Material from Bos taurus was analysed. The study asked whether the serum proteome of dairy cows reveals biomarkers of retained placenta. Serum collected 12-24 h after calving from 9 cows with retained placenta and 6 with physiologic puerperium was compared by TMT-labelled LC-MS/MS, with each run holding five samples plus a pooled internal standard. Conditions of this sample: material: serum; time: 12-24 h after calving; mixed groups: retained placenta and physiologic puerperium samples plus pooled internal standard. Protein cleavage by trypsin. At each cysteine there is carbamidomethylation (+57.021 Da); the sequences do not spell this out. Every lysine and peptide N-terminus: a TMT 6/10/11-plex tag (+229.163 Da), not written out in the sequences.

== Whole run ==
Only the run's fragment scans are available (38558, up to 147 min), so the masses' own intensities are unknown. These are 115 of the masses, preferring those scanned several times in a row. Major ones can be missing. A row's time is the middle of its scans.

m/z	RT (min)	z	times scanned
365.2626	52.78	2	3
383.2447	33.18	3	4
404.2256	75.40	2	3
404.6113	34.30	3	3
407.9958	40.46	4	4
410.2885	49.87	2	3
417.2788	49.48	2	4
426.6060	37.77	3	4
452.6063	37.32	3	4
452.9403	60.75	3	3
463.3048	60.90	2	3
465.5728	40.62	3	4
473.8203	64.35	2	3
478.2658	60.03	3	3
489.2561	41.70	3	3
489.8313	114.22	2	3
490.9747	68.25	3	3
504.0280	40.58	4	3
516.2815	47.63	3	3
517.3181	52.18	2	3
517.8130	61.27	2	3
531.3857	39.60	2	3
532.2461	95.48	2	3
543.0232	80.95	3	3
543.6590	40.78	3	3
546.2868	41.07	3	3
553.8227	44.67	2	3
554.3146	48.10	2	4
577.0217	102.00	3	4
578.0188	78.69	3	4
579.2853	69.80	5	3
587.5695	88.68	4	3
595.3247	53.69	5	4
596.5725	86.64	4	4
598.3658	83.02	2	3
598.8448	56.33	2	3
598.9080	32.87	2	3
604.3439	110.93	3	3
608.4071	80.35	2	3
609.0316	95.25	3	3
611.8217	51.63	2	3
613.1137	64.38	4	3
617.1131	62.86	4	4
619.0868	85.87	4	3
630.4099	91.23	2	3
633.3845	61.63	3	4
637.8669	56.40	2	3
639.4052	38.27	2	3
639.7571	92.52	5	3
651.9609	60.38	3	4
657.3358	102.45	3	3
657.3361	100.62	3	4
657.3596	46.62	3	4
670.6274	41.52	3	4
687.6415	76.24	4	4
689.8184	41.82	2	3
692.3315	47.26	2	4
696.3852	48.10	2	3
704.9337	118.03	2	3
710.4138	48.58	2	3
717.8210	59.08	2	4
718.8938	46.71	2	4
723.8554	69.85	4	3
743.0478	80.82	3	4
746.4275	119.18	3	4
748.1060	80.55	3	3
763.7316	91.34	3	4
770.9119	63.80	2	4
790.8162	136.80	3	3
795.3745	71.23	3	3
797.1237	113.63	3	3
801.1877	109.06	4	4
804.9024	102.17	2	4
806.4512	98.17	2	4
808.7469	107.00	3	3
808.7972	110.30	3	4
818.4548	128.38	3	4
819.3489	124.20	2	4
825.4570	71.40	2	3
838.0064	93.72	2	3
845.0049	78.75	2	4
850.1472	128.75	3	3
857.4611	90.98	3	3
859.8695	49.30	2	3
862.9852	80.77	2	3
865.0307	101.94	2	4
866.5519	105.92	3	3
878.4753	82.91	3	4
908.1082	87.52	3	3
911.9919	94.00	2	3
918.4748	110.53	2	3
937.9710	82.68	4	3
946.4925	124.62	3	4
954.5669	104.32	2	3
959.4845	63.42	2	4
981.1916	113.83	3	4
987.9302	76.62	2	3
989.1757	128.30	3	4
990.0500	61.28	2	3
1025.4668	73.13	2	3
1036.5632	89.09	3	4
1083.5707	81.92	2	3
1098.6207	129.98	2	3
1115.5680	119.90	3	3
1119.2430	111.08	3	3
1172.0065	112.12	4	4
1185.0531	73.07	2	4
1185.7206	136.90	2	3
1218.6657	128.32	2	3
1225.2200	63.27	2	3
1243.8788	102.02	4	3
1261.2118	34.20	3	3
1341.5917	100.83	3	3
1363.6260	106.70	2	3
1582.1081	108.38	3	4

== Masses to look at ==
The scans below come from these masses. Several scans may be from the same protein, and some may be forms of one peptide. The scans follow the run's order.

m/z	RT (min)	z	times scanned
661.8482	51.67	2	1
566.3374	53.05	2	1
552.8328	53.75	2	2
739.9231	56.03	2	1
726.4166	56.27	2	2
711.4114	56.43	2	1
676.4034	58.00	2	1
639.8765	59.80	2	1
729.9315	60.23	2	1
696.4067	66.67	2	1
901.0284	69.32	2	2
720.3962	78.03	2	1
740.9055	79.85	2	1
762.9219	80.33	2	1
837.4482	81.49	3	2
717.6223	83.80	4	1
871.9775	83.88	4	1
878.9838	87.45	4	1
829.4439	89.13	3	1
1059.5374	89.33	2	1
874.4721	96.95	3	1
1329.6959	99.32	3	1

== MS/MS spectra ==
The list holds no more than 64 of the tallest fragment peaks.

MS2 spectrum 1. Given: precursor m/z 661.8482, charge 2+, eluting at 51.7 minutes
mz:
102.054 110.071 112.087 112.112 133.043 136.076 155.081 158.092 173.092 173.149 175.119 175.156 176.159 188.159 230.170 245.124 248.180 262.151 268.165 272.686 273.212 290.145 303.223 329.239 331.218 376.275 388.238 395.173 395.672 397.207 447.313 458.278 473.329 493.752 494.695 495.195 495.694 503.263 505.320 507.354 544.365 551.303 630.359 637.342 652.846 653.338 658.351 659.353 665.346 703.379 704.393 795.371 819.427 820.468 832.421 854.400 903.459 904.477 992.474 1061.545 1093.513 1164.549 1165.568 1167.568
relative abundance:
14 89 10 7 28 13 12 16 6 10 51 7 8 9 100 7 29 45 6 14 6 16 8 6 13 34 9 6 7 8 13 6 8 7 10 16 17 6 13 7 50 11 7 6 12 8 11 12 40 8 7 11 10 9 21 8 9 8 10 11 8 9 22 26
Match: TGYNPGLESR
Conf.: 0.99
Alternative assignments: none in contention
Source protein: a variant or close relative of Ig-like domain-containing protein (A5D7Q2)
Labelled peaks: 102.054 (Imm-E) | 112.087 (Imm-R-NH3) | 136.076 (Imm-Y) | 158.092 (y1-NH3) | 175.119 (y1) | 230.170 (intact tag) | 245.124 (y2-NH3) | 262.151 (y2) | 268.165 (int(PGL)) | 303.223 (a1) | 331.218 (b1) | 388.238 (b2) | 397.207 (int(PGLE)) | 551.303 (b3) | 652.846 (precursor-H2O(2+)) | 653.338 (precursor-NH3(2+)) | 658.351 (y6) | 665.346 (b4) | 992.474 (y9) | 1061.545 (b8)

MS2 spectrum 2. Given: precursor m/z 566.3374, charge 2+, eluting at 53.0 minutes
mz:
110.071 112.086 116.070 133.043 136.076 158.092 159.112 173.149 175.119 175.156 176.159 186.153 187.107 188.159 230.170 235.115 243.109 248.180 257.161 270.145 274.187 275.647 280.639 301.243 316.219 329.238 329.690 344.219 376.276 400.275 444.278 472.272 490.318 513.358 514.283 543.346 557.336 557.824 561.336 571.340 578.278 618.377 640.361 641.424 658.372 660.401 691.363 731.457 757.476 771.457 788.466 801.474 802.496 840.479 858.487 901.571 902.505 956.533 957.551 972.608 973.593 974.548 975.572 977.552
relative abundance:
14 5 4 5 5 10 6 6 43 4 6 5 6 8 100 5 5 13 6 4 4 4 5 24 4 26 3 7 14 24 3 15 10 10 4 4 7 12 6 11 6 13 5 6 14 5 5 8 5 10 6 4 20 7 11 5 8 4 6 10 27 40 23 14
Match: NQVSLSVR
Conf.: 0.99
Alternative assignments: none in contention
Source protein: a variant or close relative of Ig-like domain-containing protein (A5D7Q2)
Labelled peaks: 112.086 (Imm-R-NH3) | 158.092 (y1-NH3) | 175.119 (y1) | 230.170 (intact tag) | 257.161 (y2-NH3) | 274.187 (y2) | 316.219 (a1) | 444.278 (a2) | 472.272 (b2) | 543.346 (a3) | 557.336 (precursor-H2O(2+)) | 557.824 (precursor-NH3(2+)) | 561.336 (y5) | 571.340 (b3) | 640.361 (b4-H2O) | 658.372 (b4) | 660.401 (y6) | 771.457 (b5) | 788.466 (y7) | 840.479 (b6-H2O) | 858.487 (b6) | 957.551 (b7)

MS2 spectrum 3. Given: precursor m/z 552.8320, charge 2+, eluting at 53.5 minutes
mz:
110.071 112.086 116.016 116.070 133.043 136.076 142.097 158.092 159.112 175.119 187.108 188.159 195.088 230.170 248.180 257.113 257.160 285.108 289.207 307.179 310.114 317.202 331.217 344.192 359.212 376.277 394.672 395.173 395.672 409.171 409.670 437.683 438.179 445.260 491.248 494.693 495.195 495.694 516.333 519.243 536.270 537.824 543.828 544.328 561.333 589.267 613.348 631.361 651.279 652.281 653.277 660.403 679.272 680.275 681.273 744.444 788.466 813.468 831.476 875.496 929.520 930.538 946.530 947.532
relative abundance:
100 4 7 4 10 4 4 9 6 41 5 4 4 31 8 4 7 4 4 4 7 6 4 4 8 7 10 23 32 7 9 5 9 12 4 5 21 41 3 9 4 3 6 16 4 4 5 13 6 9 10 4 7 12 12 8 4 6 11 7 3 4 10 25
Match: SQVSLSVR
Conf.: 0.99
Alternative assignments: none in contention
Source protein: a variant or close relative of Ig-like domain-containing protein (A5D7Q2)
Labelled peaks: 112.086 (Imm-R-NH3) | 158.092 (y1-NH3) | 175.119 (y1) | 230.170 (intact tag) | 257.160 (y2-NH3) | 289.207 (a1) | 317.202 (b1) | 344.192 (y3-NH3) | 445.260 (b2) | 516.333 (a3) | 543.828 (precursor-H2O(2+)) | 544.328 (b3) | 561.333 (y5) | 613.348 (b4-H2O) | 631.361 (b4) | 660.403 (y6) | 744.444 (b5) | 788.466 (y7) | 813.468 (b6-H2O) | 831.476 (b6) | 930.538 (b7)

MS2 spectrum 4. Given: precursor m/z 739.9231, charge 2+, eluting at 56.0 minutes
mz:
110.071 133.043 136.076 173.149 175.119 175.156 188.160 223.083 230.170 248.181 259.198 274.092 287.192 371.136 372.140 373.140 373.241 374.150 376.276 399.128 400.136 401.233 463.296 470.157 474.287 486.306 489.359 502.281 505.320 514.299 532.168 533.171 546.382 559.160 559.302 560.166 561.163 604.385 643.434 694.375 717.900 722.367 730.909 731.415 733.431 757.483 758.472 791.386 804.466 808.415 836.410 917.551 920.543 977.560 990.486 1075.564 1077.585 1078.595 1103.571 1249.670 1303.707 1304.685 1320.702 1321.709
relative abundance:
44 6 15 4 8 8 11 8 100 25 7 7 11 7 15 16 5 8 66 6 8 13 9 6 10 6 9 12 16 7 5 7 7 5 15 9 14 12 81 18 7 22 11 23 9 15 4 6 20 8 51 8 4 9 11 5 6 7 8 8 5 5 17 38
Match: GNTGYNPGLK
Conf.: 0.99
Alternative assignments: none in contention
Source protein: a variant or close relative of Ig-like domain-containing protein (A5D7Q2)
Labelled peaks: 136.076 (Imm-Y) | 230.170 (intact tag) | 259.198 (a1) | 287.192 (b1) | 373.241 (a2) | 376.276 (y1) | 401.233 (b2) | 474.287 (a3) | 489.359 (y2) | 502.281 (b3) | 546.382 (y3) | 559.302 (b4) | 643.434 (y4) | 694.375 (a5) | 722.367 (b5) | 730.909 (precursor-H2O(2+)) | 731.415 (precursor-NH3(2+)) | 757.483 (y5) | 808.415 (a6) | 836.410 (b6) | 920.543 (y6) | 977.560 (y7) | 990.486 (b8) | 1103.571 (b9)

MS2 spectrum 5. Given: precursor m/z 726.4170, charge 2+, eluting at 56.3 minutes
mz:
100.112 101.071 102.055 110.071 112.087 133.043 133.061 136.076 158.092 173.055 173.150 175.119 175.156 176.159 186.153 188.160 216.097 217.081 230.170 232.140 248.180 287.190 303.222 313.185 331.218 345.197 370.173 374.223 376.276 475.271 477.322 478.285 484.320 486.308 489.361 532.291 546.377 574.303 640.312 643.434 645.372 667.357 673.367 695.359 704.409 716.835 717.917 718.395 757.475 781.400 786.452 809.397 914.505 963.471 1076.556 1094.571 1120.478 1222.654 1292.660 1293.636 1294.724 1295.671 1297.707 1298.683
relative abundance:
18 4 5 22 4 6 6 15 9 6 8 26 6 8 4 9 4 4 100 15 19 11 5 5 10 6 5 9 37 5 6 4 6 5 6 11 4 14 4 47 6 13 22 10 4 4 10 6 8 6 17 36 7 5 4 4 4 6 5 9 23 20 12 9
Match: GSTGYNPGLK
Conf.: 0.99
Alternative assignments: none in contention
Source protein: a variant or close relative of Ig-like domain-containing protein (A5D7Q2)
Labelled peaks: 136.076 (Imm-Y) | 230.170 (intact tag) | 287.190 (b1) | 374.223 (b2) | 376.276 (y1) | 475.271 (b3) | 489.361 (y2) | 532.291 (b4) | 546.377 (y3) | 643.434 (y4) | 667.357 (a5) | 695.359 (b5) | 757.475 (y5) | 781.400 (a6) | 809.397 (b6) | 963.471 (b8) | 1076.556 (b9)

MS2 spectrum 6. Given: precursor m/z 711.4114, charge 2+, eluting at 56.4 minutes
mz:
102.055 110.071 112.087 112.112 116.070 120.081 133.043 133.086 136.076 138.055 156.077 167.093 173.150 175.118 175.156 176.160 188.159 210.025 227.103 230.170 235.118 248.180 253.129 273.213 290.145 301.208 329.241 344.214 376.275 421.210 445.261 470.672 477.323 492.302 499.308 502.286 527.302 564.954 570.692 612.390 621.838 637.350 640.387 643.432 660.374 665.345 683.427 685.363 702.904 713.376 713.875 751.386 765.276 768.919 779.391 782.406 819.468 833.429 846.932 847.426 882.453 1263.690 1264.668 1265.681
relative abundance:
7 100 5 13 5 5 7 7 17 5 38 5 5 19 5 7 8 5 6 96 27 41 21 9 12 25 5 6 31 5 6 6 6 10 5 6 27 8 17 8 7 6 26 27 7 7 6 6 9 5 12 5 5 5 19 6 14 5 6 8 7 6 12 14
Against scan 4, this peptide measures about 57.02 Da lighter. Shared peaks include scan 4's y1 and y4. Shifted by that mass: scan 4's b2 to 344.214 (b1 here), b3 to 445.261 (b2 here), b4 to 502.286 (b3 here), b5 to 665.345 (b4 here), b6 to 779.391 (b5 here).
Match: NTGYNPGLK
Conf.: 0.70
Alternative assignments: none in contention
Source protein: a variant or close relative of Ig-like domain-containing protein (A5D7Q2), if the peptide is right
Labelled peaks: 136.076 (Imm-Y) | 230.170 (intact tag) | 344.214 (b1) | 376.275 (y1) | 445.261 (b2) | 502.286 (b3) | 637.350 (a4) | 643.432 (y4) | 665.345 (b4) | 702.904 (precursor-NH3(2+)) | 779.391 (b5)

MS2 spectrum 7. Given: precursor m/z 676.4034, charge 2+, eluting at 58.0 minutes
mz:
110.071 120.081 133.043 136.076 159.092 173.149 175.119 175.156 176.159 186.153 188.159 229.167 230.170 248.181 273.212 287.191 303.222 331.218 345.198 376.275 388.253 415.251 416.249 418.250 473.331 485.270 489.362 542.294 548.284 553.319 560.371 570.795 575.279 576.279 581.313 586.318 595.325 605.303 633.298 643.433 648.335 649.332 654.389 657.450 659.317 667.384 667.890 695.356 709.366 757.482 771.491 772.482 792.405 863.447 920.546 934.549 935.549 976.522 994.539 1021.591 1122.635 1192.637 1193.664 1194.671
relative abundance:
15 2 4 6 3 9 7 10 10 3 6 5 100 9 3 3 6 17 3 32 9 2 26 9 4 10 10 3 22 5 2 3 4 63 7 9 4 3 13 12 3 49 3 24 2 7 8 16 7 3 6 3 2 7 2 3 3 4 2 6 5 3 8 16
Match: TTYNPGLK
Conf.: 0.99
Alternative assignments: none in contention
Source protein: a variant or close relative of Ig-like domain-containing protein (A5D7Q2)
Labelled peaks: 136.076 (Imm-Y) | 230.170 (intact tag) | 303.222 (a1) | 331.218 (b1) | 376.275 (y1) | 489.362 (y2) | 595.325 (b3) | 643.433 (y4) | 667.890 (precursor-NH3(2+)) | 709.366 (b4) | 757.482 (y5) | 863.447 (b6) | 920.546 (y6) | 976.522 (b7) | 1021.591 (y7)

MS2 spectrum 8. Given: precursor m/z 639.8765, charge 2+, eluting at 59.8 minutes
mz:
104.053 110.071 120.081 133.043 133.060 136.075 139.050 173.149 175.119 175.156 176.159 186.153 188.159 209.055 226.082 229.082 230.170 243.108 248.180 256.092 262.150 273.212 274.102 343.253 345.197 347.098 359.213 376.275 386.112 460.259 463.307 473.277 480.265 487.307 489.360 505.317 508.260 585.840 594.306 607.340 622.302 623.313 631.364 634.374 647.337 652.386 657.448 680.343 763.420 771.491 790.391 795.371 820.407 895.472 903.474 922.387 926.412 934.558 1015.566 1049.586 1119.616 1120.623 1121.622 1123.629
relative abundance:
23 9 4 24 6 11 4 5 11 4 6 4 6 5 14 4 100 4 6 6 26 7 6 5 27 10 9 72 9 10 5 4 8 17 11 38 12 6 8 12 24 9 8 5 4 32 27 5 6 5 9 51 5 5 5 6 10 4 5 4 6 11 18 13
Match: DYNPALK
Conf.: 0.95
Alternative assignments: none in contention
Source protein: a variant or close relative of Ig-like domain-containing protein (A5D7Q2)
Labelled peaks: 136.075 (Imm-Y) | 230.170 (intact tag) | 345.197 (b1) | 376.275 (y1) | 480.265 (a2) | 489.360 (y2) | 508.260 (b2) | 594.306 (a3) | 622.302 (b3) | 631.364 (precursor-NH3(2+)) | 657.448 (y4) | 771.491 (y5) | 790.391 (b5) | 903.474 (b6) | 934.558 (y6)

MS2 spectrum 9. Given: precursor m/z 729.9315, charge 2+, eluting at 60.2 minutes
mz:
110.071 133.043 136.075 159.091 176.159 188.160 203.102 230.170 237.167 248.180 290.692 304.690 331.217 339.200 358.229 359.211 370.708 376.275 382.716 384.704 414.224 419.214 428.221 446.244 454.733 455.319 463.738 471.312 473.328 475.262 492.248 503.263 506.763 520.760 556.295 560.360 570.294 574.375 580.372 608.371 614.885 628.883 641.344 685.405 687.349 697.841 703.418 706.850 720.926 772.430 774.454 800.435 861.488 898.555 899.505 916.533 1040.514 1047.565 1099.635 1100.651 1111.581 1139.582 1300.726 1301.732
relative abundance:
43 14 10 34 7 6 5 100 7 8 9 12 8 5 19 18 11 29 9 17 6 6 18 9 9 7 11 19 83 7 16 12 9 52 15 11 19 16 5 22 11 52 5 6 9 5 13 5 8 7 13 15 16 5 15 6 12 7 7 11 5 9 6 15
Match: ESGPSLVKPS
Conf.: 0.99
Alternative assignments: none in contention
Source protein: Ig-like domain-containing protein (A5D7Q2)
Labelled peaks: 203.102 (y2) | 230.170 (intact tag) | 331.217 (a1) | 359.211 (b1) | 446.244 (b2) | 503.263 (b3) | 560.360 (y3) | 628.883 (b8(2+)) | 687.349 (b5) | 720.926 (precursor-H2O(2+)) | 800.435 (b6) | 899.505 (b7) | 1100.651 (y9)

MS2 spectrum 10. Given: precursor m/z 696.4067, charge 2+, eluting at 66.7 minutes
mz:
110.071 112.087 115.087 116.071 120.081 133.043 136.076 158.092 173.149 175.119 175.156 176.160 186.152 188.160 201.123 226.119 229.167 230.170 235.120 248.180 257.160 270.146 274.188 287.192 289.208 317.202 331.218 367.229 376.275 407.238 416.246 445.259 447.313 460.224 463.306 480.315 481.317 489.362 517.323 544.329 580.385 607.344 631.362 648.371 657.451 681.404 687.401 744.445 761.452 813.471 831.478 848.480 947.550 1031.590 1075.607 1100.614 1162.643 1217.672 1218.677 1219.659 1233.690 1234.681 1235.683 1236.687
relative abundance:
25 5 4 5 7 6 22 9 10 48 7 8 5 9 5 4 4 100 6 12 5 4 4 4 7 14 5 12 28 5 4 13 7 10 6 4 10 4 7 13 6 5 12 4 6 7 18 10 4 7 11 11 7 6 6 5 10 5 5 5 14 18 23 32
Against scan 3, the neutral mass is about 287.15 Da heavier. The peaks in common include that scan's b1, b2, b3, b4, b5 and b6. Moved by the same mass: scan 3's y5 to 848.480 (y8 here), y6 to 947.550 (y9 here), y7 to 1075.607 (y10 here).
Match: SQVSLSVRSVT
Conf.: 0.99
Alternative assignments: none in contention
Source protein: a variant or close relative of Ig-like domain-containing protein (A5D7Q2)
Labelled peaks: 112.087 (Imm-R-NH3) | 201.123 (y2-H2O) | 230.170 (intact tag) | 289.208 (a1) | 317.202 (b1) | 445.259 (b2) | 544.329 (b3) | 631.362 (b4) | 648.371 (y6) | 687.401 (precursor-H2O(2+)) | 744.445 (b5) | 761.452 (y7) | 813.471 (b6-H2O) | 831.478 (b6) | 848.480 (y8) | 947.550 (y9) | 1075.607 (y10)

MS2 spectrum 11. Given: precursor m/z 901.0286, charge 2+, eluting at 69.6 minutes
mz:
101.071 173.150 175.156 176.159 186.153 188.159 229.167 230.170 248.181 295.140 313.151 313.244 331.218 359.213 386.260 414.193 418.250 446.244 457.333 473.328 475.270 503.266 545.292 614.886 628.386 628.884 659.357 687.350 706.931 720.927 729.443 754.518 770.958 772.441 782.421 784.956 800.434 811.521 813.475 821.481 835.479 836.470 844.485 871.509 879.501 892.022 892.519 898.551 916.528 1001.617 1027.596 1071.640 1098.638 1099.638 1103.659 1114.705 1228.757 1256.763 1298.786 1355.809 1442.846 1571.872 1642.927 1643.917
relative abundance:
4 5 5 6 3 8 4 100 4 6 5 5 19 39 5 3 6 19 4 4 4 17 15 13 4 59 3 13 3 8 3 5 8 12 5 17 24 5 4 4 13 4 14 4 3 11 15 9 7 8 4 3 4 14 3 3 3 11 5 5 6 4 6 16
Against scan 9, the neutral mass is about 342.19 Da heavier. Shared peaks include that scan's b1, b2, b3, b5, b6 and b8(2+). Moved by the same mass: that scan's y2 to 545.292 (y5 here), y9 to 1442.846 (y12 here).
Match: ESGPSLVKPSQTL
Conf.: 0.99
Alternative assignments: none in contention
Source protein: Ig-like domain-containing protein (A5D7Q2)
Labelled peaks: 101.071 (Imm-Q) | 230.170 (intact tag) | 295.140 (int(PSQ-H2O)) | 313.151 (int(PSQ)) | 331.218 (a1) | 359.213 (b1) | 418.250 (a2) | 446.244 (b2) | 457.333 (int(VK)) | 475.270 (a3) | 503.266 (b3) | 545.292 (y5) | 628.884 (b8(2+)) | 659.357 (a5) | 687.350 (b5) | 720.927 (b10(2+)) | 772.441 (a6) | 782.421 (b6-H2O) | 784.956 (b11(2+)) | 800.434 (b6) | 835.479 (b12(2+)) | 892.022 (precursor-H2O(2+)) | 892.519 (precursor-NH3(2+)) | 1001.617 (y7) | 1114.705 (y8) | 1228.757 (a8) | 1256.763 (b8) | 1298.786 (y10) | 1355.809 (y11) | 1442.846 (y12)

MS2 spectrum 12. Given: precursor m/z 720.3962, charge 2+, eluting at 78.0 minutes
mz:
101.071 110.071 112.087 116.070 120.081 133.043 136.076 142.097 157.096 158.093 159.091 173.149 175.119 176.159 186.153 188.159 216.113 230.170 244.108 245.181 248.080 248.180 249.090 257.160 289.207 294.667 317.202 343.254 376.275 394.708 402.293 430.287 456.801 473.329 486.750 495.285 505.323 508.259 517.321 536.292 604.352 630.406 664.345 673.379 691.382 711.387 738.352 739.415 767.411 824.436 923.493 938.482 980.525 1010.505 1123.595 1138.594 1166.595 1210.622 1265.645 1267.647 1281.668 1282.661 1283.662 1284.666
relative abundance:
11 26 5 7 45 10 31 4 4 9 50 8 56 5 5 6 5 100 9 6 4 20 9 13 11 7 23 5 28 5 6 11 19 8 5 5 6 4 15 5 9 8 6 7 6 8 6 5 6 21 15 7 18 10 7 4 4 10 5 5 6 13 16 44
Match: SLSSYGVGWVR
Conf.: 0.99
Alternative assignments: none in contention
Source protein: a variant or close relative of Ig-like domain-containing protein (A5D7Q2)
Labelled peaks: 112.087 (Imm-R-NH3) | 136.076 (Imm-Y) | 158.093 (y1-NH3) | 159.091 (Imm-W) | 175.119 (y1) | 230.170 (intact tag) | 257.160 (y2-NH3) | 289.207 (a1) | 317.202 (b1) | 402.293 (a2) | 430.287 (b2) | 517.321 (b3) | 604.352 (b4) | 673.379 (y6) | 711.387 (precursor-H2O(2+)) | 739.415 (a5) | 767.411 (b5) | 824.436 (b6) | 923.493 (b7) | 980.525 (b8) | 1010.505 (y9) | 1123.595 (y10) | 1166.595 (b9)

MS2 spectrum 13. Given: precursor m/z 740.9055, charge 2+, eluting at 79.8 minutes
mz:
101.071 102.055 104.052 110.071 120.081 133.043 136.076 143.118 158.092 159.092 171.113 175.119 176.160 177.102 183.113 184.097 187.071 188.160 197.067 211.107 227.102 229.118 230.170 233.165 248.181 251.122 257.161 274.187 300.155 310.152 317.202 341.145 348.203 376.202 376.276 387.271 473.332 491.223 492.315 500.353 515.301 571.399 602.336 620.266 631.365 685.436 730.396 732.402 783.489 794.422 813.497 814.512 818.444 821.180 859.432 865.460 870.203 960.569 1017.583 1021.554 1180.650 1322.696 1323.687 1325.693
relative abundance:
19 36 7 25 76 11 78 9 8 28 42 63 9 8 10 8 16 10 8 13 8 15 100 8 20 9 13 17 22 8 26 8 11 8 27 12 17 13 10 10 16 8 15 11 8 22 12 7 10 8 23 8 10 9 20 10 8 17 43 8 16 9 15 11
Match: SLSNYAVGWVR
Conf.: 0.99
Alternative assignments: none in contention
Source protein: a variant or close relative of Ig-like domain-containing protein (A5D7Q2)
Labelled peaks: 136.076 (Imm-Y) | 158.092 (y1-NH3) | 159.092 (Imm-W) | 175.119 (y1) | 230.170 (intact tag) | 257.161 (y2-NH3) | 274.187 (y2) | 317.202 (b1) | 631.365 (b4) | 732.402 (precursor-NH3(2+)) | 794.422 (b5) | 865.460 (b6) | 1021.554 (b8)

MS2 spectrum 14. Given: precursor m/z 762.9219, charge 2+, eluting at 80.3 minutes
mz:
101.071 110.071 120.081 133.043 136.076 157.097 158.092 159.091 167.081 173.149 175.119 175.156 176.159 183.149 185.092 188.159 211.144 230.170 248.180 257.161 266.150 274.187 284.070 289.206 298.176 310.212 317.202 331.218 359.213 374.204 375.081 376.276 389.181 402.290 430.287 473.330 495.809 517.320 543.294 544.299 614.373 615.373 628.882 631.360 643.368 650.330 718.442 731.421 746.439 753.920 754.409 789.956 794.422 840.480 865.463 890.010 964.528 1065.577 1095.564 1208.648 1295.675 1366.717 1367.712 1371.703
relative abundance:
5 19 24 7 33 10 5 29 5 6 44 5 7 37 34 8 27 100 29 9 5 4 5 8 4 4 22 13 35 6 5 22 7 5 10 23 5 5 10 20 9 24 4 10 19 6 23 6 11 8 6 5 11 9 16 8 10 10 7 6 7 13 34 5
Match: SLNSYAVTWVR
Conf.: 0.98
Alternative assignments: none in contention
Source protein: a variant or close relative of Ig-like domain-containing protein (A5D7Q2)
Labelled peaks: 136.076 (Imm-Y) | 158.092 (y1-NH3) | 159.091 (Imm-W) | 175.119 (y1) | 230.170 (intact tag) | 257.161 (y2-NH3) | 274.187 (y2) | 289.206 (a1) | 317.202 (b1) | 402.290 (a2) | 430.287 (b2) | 631.360 (b4) | 731.421 (y6) | 753.920 (precursor-H2O(2+)) | 754.409 (precursor-NH3(2+)) | 794.422 (b5) | 865.463 (b6) | 964.528 (b7) | 1065.577 (b8) | 1095.564 (y9) | 1208.648 (y10)

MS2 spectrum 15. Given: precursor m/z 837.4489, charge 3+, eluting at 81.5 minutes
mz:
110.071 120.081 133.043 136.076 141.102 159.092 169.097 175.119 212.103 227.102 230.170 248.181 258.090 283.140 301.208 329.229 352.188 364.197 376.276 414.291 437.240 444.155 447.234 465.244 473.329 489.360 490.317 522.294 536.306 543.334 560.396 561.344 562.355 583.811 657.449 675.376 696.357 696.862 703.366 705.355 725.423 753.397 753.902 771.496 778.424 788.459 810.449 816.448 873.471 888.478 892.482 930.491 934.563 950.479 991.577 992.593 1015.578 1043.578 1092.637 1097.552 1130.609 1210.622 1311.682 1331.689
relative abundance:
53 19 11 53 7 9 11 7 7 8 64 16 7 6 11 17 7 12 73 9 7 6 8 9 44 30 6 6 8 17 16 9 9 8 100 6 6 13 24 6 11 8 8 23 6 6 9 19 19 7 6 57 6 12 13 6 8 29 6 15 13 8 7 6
Match: ALECLGGISSGGSTGYNPALK
Conf.: 0.99
Alternative assignments: none in contention
Source protein: a variant or close relative of Ig-like domain-containing protein (A5D7Q2)
Labelled peaks: 133.043 (Imm-C(cam)) | 136.076 (Imm-Y) | 141.102 (int(PA-CO)) | 169.097 (int(PA)) | 212.103 (int(NP)) | 230.170 (intact tag) | 283.140 (int(NPA)) | 301.208 (b1) | 329.229 (y4(2+)) | 376.276 (y1) | 414.291 (b2) | 489.360 (y2) | 543.334 (b3) | 560.396 (y3) | 657.449 (y4) | 703.366 (b4) | 771.496 (y5) | 788.459 (a5) | 816.448 (b5) | 873.471 (b6) | 930.491 (b7) | 934.563 (y6) | 991.577 (y7) | 1015.578 (a8) | 1043.578 (b8) | 1130.609 (b9) | 1331.689 (b12)

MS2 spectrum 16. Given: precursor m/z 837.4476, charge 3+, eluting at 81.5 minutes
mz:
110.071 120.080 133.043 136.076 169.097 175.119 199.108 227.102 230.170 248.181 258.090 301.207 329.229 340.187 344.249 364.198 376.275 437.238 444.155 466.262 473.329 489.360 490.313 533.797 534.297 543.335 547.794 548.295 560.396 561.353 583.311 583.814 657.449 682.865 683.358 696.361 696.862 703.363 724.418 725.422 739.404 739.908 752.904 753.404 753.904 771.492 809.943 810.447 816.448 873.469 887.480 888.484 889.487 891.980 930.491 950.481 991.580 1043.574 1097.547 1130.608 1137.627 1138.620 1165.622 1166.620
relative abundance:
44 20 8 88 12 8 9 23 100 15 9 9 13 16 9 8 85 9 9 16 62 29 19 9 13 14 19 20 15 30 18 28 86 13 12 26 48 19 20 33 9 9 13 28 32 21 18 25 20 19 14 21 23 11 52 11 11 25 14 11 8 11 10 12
Same precursor as scan 15 and at about the same time. The peaks in common include that scan's b9, y1, y2, y3, y4, y4(2+), y5 and y7.
Match: ALECLGGISSGGSTGYNPALK
Conf.: 0.99
Alternative assignments: none in contention
Source protein: a variant or close relative of Ig-like domain-containing protein (A5D7Q2)
Labelled peaks: 133.043 (Imm-C(cam)) | 136.076 (Imm-Y) | 230.170 (intact tag) | 301.207 (b1) | 329.229 (y4(2+)) | 376.275 (y1) | 489.360 (y2) | 543.335 (b3) | 560.396 (y3) | 657.449 (y4) | 703.363 (b4) | 771.492 (y5) | 816.448 (b5) | 873.469 (b6) | 930.491 (b7) | 991.580 (y7) | 1043.574 (b8) | 1130.608 (b9)

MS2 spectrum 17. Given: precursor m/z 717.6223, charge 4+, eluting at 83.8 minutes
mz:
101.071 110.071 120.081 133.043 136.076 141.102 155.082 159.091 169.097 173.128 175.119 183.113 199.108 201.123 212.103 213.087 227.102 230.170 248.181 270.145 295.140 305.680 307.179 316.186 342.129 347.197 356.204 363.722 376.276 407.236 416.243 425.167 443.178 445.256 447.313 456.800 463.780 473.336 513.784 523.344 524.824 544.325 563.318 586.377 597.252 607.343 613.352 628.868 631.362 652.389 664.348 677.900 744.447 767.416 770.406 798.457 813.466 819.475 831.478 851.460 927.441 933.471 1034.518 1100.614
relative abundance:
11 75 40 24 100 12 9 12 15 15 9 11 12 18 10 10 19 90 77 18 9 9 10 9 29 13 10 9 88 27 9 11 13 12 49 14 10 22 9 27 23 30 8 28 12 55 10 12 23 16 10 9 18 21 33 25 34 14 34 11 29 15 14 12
Match: SQVSLSVSSVTLEDTATYYCAK
Conf.: 0.99
Alternative assignments: none in contention
Source protein: a variant or close relative of Ig-like domain-containing protein (A5D7Q2)
Labelled peaks: 101.071 (Imm-Q) | 133.043 (Imm-C(cam)) | 136.076 (Imm-Y) | 230.170 (intact tag) | 376.276 (y1) | 445.256 (b2) | 447.313 (y2) | 544.325 (b3) | 607.343 (y3) | 613.352 (b4-H2O) | 631.362 (b4) | 744.447 (b5) | 770.406 (y4) | 813.466 (b6-H2O) | 831.478 (b6) | 933.471 (y5) | 1034.518 (y6)

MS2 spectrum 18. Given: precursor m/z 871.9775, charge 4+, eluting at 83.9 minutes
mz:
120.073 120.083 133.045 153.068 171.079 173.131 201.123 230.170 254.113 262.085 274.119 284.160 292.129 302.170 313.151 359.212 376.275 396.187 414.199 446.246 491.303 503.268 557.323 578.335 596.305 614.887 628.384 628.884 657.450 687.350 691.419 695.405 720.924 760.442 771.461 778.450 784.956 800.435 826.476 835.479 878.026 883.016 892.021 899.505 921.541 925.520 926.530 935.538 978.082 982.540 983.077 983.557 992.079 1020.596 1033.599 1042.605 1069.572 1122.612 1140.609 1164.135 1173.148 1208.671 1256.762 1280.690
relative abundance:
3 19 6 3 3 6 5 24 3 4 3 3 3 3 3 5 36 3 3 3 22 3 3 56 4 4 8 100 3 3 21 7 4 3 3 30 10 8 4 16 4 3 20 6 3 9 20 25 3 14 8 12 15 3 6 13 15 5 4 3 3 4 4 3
Against scan 11, this peptide measures about 1683.84 Da heavier. Recurring here: that scan's b3, b5, b6, b8, b8(2+), b10(2+), b11(2+) and b12(2+).
Match: ESGPSLVKPSQTLSLTCTASGFSLSDK
Conf.: 0.99
Alternative assignments: none in contention
Source protein: a variant or close relative of Ig-like domain-containing protein (A5D7Q2)
Labelled peaks: 120.083 (Imm-F) | 201.123 (int(SL)) | 230.170 (intact tag) | 262.085 (int(TC)) | 274.119 (int(SGF-H2O)) | 284.160 (int(TLS-H2O)) | 292.129 (int(SGF)) | 302.170 (int(TLS)) | 313.151 (int(PSQ)) | 359.212 (b1) | 376.275 (y1) | 414.199 (int(PSQT)) | 446.246 (b2) | 491.303 (y2) | 503.268 (b3) | 578.335 (y3) | 628.884 (b8(2+)) | 657.450 (int(SLVK)) | 687.350 (b5) | 691.419 (y4) | 720.924 (b10(2+)) | 760.442 (y5-H2O) | 778.450 (y5) | 784.956 (b11(2+)) | 800.435 (b6) | 826.476 (b12-H2O(2+)) | 835.479 (b12(2+)) | 883.016 (b13-H2O(2+)) | 892.021 (b13(2+)) | 899.505 (b7) | 925.520 (y6) | 926.530 (b14-H2O(2+)) | 935.538 (b14(2+)) | 982.540 (y7) | 983.077 (b15-H2O(2+)) | 983.557 (b15-NH3(2+)) | 992.079 (b15(2+)) | 1033.599 (b16-H2O(2+)) | 1042.605 (b16(2+)) | 1069.572 (y8) | 1122.612 (b17(2+)) | 1140.609 (y9) | 1164.135 (b18-H2O(2+)) | 1173.148 (b18(2+)) | 1208.671 (b19(2+)) | 1256.762 (b8) | 1280.690 (b21(2+))

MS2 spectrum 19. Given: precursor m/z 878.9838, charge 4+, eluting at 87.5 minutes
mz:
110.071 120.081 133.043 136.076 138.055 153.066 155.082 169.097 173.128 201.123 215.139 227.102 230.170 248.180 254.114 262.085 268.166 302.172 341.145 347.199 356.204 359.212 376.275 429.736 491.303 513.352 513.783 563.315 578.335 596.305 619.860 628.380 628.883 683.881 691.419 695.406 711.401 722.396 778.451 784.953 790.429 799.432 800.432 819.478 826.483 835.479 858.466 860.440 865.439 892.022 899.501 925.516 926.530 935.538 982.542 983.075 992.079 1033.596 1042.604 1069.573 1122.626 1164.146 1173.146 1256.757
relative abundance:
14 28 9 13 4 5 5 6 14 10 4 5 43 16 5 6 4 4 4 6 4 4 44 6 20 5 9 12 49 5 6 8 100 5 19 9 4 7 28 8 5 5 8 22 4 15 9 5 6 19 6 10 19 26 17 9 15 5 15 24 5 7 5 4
Against scan 11, the neutral mass is about 1711.86 Da heavier. The peaks in common include scan 11's b1, b6, b8, b8(2+), b11(2+) and b12(2+).
Match: ESGPSLVKPSQTLSLTCTVSGFSLSDK
Conf.: 0.99
Alternative assignments: none in contention
Source protein: a variant or close relative of Ig-like domain-containing protein (A5D7Q2)
Labelled peaks: 120.081 (Imm-F) | 133.043 (Imm-C(cam)) | 155.082 (int(GP)) | 173.128 (int(SL-CO)) | 201.123 (int(SL)) | 215.139 (int(TL)) | 230.170 (intact tag) | 262.085 (int(TC)) | 302.172 (int(TLS)) | 359.212 (b1) | 376.275 (y1) | 491.303 (y2) | 578.335 (y3) | 628.883 (b8(2+)) | 691.419 (y4) | 778.451 (y5) | 784.953 (b11(2+)) | 800.432 (b6) | 835.479 (b12(2+)) | 892.022 (b13(2+)) | 899.501 (b7) | 925.516 (y6) | 926.530 (b14-H2O(2+)) | 935.538 (b14(2+)) | 982.542 (y7) | 983.075 (b15-H2O(2+)) | 992.079 (b15(2+)) | 1033.596 (b16-H2O(2+)) | 1042.604 (b16(2+)) | 1069.573 (y8) | 1122.626 (b17(2+)) | 1164.146 (b18-H2O(2+)) | 1173.146 (b18(2+)) | 1256.757 (b8)

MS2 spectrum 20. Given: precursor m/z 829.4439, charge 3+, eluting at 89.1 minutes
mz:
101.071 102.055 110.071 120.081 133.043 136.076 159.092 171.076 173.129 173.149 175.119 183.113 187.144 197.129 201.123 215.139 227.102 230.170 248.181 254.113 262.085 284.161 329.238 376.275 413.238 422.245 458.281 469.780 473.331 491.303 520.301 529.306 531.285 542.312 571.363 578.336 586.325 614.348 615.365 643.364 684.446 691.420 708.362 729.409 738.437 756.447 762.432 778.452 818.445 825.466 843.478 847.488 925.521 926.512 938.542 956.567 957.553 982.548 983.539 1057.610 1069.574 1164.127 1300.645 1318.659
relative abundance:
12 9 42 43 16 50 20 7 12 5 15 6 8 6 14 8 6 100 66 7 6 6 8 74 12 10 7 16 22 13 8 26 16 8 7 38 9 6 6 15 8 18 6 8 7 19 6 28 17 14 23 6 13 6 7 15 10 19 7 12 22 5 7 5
Relative to scan 19, the neutral mass is about 1026.60 Da lighter. Recurring here: that scan's y1, y2, y3, y4, y5, y6, y7 and y8.
Match: PSQTLSLTCTVSGFSLSDK
Conf.: 0.99
Alternative assignments: none in contention
Source protein: a variant or close relative of Ig-like domain-containing protein (A5D7Q2)
Labelled peaks: 101.071 (Imm-Q) | 120.081 (Imm-F) | 133.043 (Imm-C(cam)) | 230.170 (intact tag) | 376.275 (y1) | 491.303 (y2) | 542.312 (b3) | 578.336 (y3) | 615.365 (a4) | 643.364 (b4) | 691.420 (y4) | 738.437 (b5-H2O) | 756.447 (b5) | 778.452 (y5) | 825.466 (b6-H2O) | 843.478 (b6) | 925.521 (y6) | 956.567 (b7) | 982.548 (y7) | 1057.610 (b8) | 1069.574 (y8)

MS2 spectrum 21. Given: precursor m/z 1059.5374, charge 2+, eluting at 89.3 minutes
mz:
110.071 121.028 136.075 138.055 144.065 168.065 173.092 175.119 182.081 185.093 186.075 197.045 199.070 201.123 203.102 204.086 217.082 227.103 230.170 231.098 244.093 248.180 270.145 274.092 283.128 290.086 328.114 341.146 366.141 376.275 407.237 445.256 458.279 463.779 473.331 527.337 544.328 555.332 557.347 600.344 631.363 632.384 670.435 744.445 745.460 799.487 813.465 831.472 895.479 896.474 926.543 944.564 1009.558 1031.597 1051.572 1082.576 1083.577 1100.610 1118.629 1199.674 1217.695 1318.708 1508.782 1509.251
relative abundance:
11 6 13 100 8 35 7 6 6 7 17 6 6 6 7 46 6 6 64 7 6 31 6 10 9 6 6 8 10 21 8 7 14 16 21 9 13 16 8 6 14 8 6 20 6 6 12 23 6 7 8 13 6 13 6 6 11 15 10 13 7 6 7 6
Match: SQVSLSLSSVTTEDTATY
Conf.: 0.99
Alternative assignments: none in contention
Source protein: Ig-like domain-containing protein (A5D7Q2)
Labelled peaks: 136.075 (Imm-Y) | 182.081 (y1) | 230.170 (intact tag) | 283.128 (y2) | 445.256 (b2) | 544.328 (b3) | 631.363 (b4) | 744.445 (b5) | 813.465 (b6-H2O) | 831.472 (b6) | 926.543 (b7-H2O) | 944.564 (b7) | 1031.597 (b8) | 1100.610 (b9-H2O) | 1118.629 (b9) | 1199.674 (b10-H2O) | 1217.695 (b10)

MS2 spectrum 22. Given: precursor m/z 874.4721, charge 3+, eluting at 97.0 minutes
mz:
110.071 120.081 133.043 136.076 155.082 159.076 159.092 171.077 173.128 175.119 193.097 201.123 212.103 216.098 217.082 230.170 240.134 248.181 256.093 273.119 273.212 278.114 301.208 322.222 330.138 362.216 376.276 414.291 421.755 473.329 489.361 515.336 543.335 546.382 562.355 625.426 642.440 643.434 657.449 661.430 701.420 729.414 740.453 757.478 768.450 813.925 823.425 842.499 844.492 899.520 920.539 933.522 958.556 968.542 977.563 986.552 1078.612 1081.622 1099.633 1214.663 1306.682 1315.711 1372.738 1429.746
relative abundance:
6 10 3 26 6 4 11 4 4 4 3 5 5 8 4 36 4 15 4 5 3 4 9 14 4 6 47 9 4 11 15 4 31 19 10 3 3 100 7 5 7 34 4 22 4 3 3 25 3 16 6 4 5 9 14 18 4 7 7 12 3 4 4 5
Compared with scan 4, the neutral mass is about 1142.56 Da heavier. The peaks in common include that scan's y1, y2, y3, y4, y5, y6 and y7. Shifted by that mass: that scan's b1 to 1429.746 (b12 here).
Match: ALEWLGSIDTGGNTGYNPGLK
Conf.: 0.99
Alternative assignments: none in contention
Source protein: a variant or close relative of Ig-like domain-containing protein (A5D7Q2)
Labelled peaks: 136.076 (Imm-Y) | 155.082 (int(PG)) | 159.076 (int(TG)) | 159.092 (Imm-W) | 173.128 (int(SI-CO)) | 201.123 (int(SI)) | 212.103 (int(NP)) | 216.098 (int(NT)) | 217.082 (int(DT)) | 230.170 (intact tag) | 273.119 (int(GNT)) | 273.212 (a1) | 278.114 (int(YN)) | 301.208 (b1) | 322.222 (y4(2+)) | 330.138 (int(TGGN)) | 376.276 (y1) | 414.291 (b2) | 489.361 (y2) | 515.336 (a3) | 543.335 (b3) | 546.382 (y3) | 625.426 (y4-H2O) | 643.434 (y4) | 701.420 (a4) | 729.414 (b4) | 740.453 (y5-NH3) | 757.478 (y5) | 842.499 (b5) | 899.520 (b6) | 920.539 (y6) | 958.556 (a7) | 968.542 (b7-H2O) | 977.563 (y7) | 986.552 (b7) | 1078.612 (y8) | 1081.622 (b8-H2O) | 1099.633 (b8) | 1214.663 (b9) | 1315.711 (b10) | 1372.738 (b11) | 1429.746 (b12)

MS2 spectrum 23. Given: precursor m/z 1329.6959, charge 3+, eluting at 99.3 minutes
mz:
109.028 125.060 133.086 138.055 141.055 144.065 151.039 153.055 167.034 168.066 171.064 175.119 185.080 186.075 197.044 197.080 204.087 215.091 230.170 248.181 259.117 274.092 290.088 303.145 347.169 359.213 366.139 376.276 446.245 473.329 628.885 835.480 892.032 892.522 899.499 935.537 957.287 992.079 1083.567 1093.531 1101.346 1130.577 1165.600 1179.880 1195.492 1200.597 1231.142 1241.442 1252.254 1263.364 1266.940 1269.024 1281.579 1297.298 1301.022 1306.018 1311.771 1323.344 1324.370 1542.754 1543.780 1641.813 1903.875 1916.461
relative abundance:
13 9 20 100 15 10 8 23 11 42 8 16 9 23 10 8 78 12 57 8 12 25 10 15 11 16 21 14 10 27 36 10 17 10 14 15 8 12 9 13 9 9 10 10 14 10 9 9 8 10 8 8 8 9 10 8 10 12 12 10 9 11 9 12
Compared with scan 11, this peptide measures about 2186.02 Da heavier. Shared peaks include that scan's b1, b2, b8(2+) and b12(2+).
Match: ESGPSLVKPSQTLSLTCTVSGFSLSDYAVGWVR
Conf.: 0.90
Alternative assignments: none in contention
Source protein: a variant or close relative of Ig-like domain-containing protein (A5D7Q2)
Labelled peaks: 175.119 (y1) | 230.170 (intact tag) | 359.213 (b1) | 446.245 (b2) | 628.885 (b8(2+)) | 835.480 (b12(2+)) | 899.499 (b7) | 935.537 (b14(2+)) | 992.079 (b15(2+)) | 1165.600 (y10)

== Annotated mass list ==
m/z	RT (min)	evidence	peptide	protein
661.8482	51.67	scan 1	TGYNPGLESR	a variant or close relative of Ig-like domain-containing protein (A5D7Q2)
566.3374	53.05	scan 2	NQVSLSVR	a variant or close relative of Ig-like domain-containing protein (A5D7Q2)
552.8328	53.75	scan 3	SQVSLSVR	a variant or close relative of Ig-like domain-containing protein (A5D7Q2)
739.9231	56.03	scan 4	GNTGYNPGLK	a variant or close relative of Ig-like domain-containing protein (A5D7Q2)
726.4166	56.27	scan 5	GSTGYNPGLK	a variant or close relative of Ig-like domain-containing protein (A5D7Q2)
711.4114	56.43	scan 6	NTGYNPGLK (uncertain)	a variant or close relative of Ig-like domain-containing protein (A5D7Q2), if the peptide is right
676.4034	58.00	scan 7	TTYNPGLK	a variant or close relative of Ig-like domain-containing protein (A5D7Q2)
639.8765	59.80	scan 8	DYNPALK	a variant or close relative of Ig-like domain-containing protein (A5D7Q2)
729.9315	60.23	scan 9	ESGPSLVKPS	Ig-like domain-containing protein (A5D7Q2)
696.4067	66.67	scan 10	SQVSLSVRSVT	a variant or close relative of Ig-like domain-containing protein (A5D7Q2)
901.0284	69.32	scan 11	ESGPSLVKPSQTL	Ig-like domain-containing protein (A5D7Q2)
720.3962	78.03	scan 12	SLSSYGVGWVR	a variant or close relative of Ig-like domain-containing protein (A5D7Q2)
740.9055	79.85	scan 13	SLSNYAVGWVR	a variant or close relative of Ig-like domain-containing protein (A5D7Q2)
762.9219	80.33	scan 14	SLNSYAVTWVR	a variant or close relative of Ig-like domain-containing protein (A5D7Q2)
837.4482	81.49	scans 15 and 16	ALECLGGISSGGSTGYNPALK	a variant or close relative of Ig-like domain-containing protein (A5D7Q2)
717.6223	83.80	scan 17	SQVSLSVSSVTLEDTATYYCAK	a variant or close relative of Ig-like domain-containing protein (A5D7Q2)
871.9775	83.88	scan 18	ESGPSLVKPSQTLSLTCTASGFSLSDK	a variant or close relative of Ig-like domain-containing protein (A5D7Q2)
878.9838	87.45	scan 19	ESGPSLVKPSQTLSLTCTVSGFSLSDK	a variant or close relative of Ig-like domain-containing protein (A5D7Q2)
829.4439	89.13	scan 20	PSQTLSLTCTVSGFSLSDK	a variant or close relative of Ig-like domain-containing protein (A5D7Q2)
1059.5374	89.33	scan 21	SQVSLSLSSVTTEDTATY	Ig-like domain-containing protein (A5D7Q2)
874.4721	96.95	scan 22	ALEWLGSIDTGGNTGYNPGLK	a variant or close relative of Ig-like domain-containing protein (A5D7Q2)
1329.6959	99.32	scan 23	ESGPSLVKPSQTLSLTCTVSGFSLSDYAVGWVR	a variant or close relative of Ig-like domain-containing protein (A5D7Q2)

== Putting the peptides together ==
- Scans 1, 2, 3, 4, 5, 7, 8, 9, 10, 11, 12, 13, 14, 15, 16, 17, 18, 19, 20, 21, 22 and 23: 21 peptides of Ig-like domain-containing protein (A5D7Q2) or of its close relatives. Scan 6 may belong here too.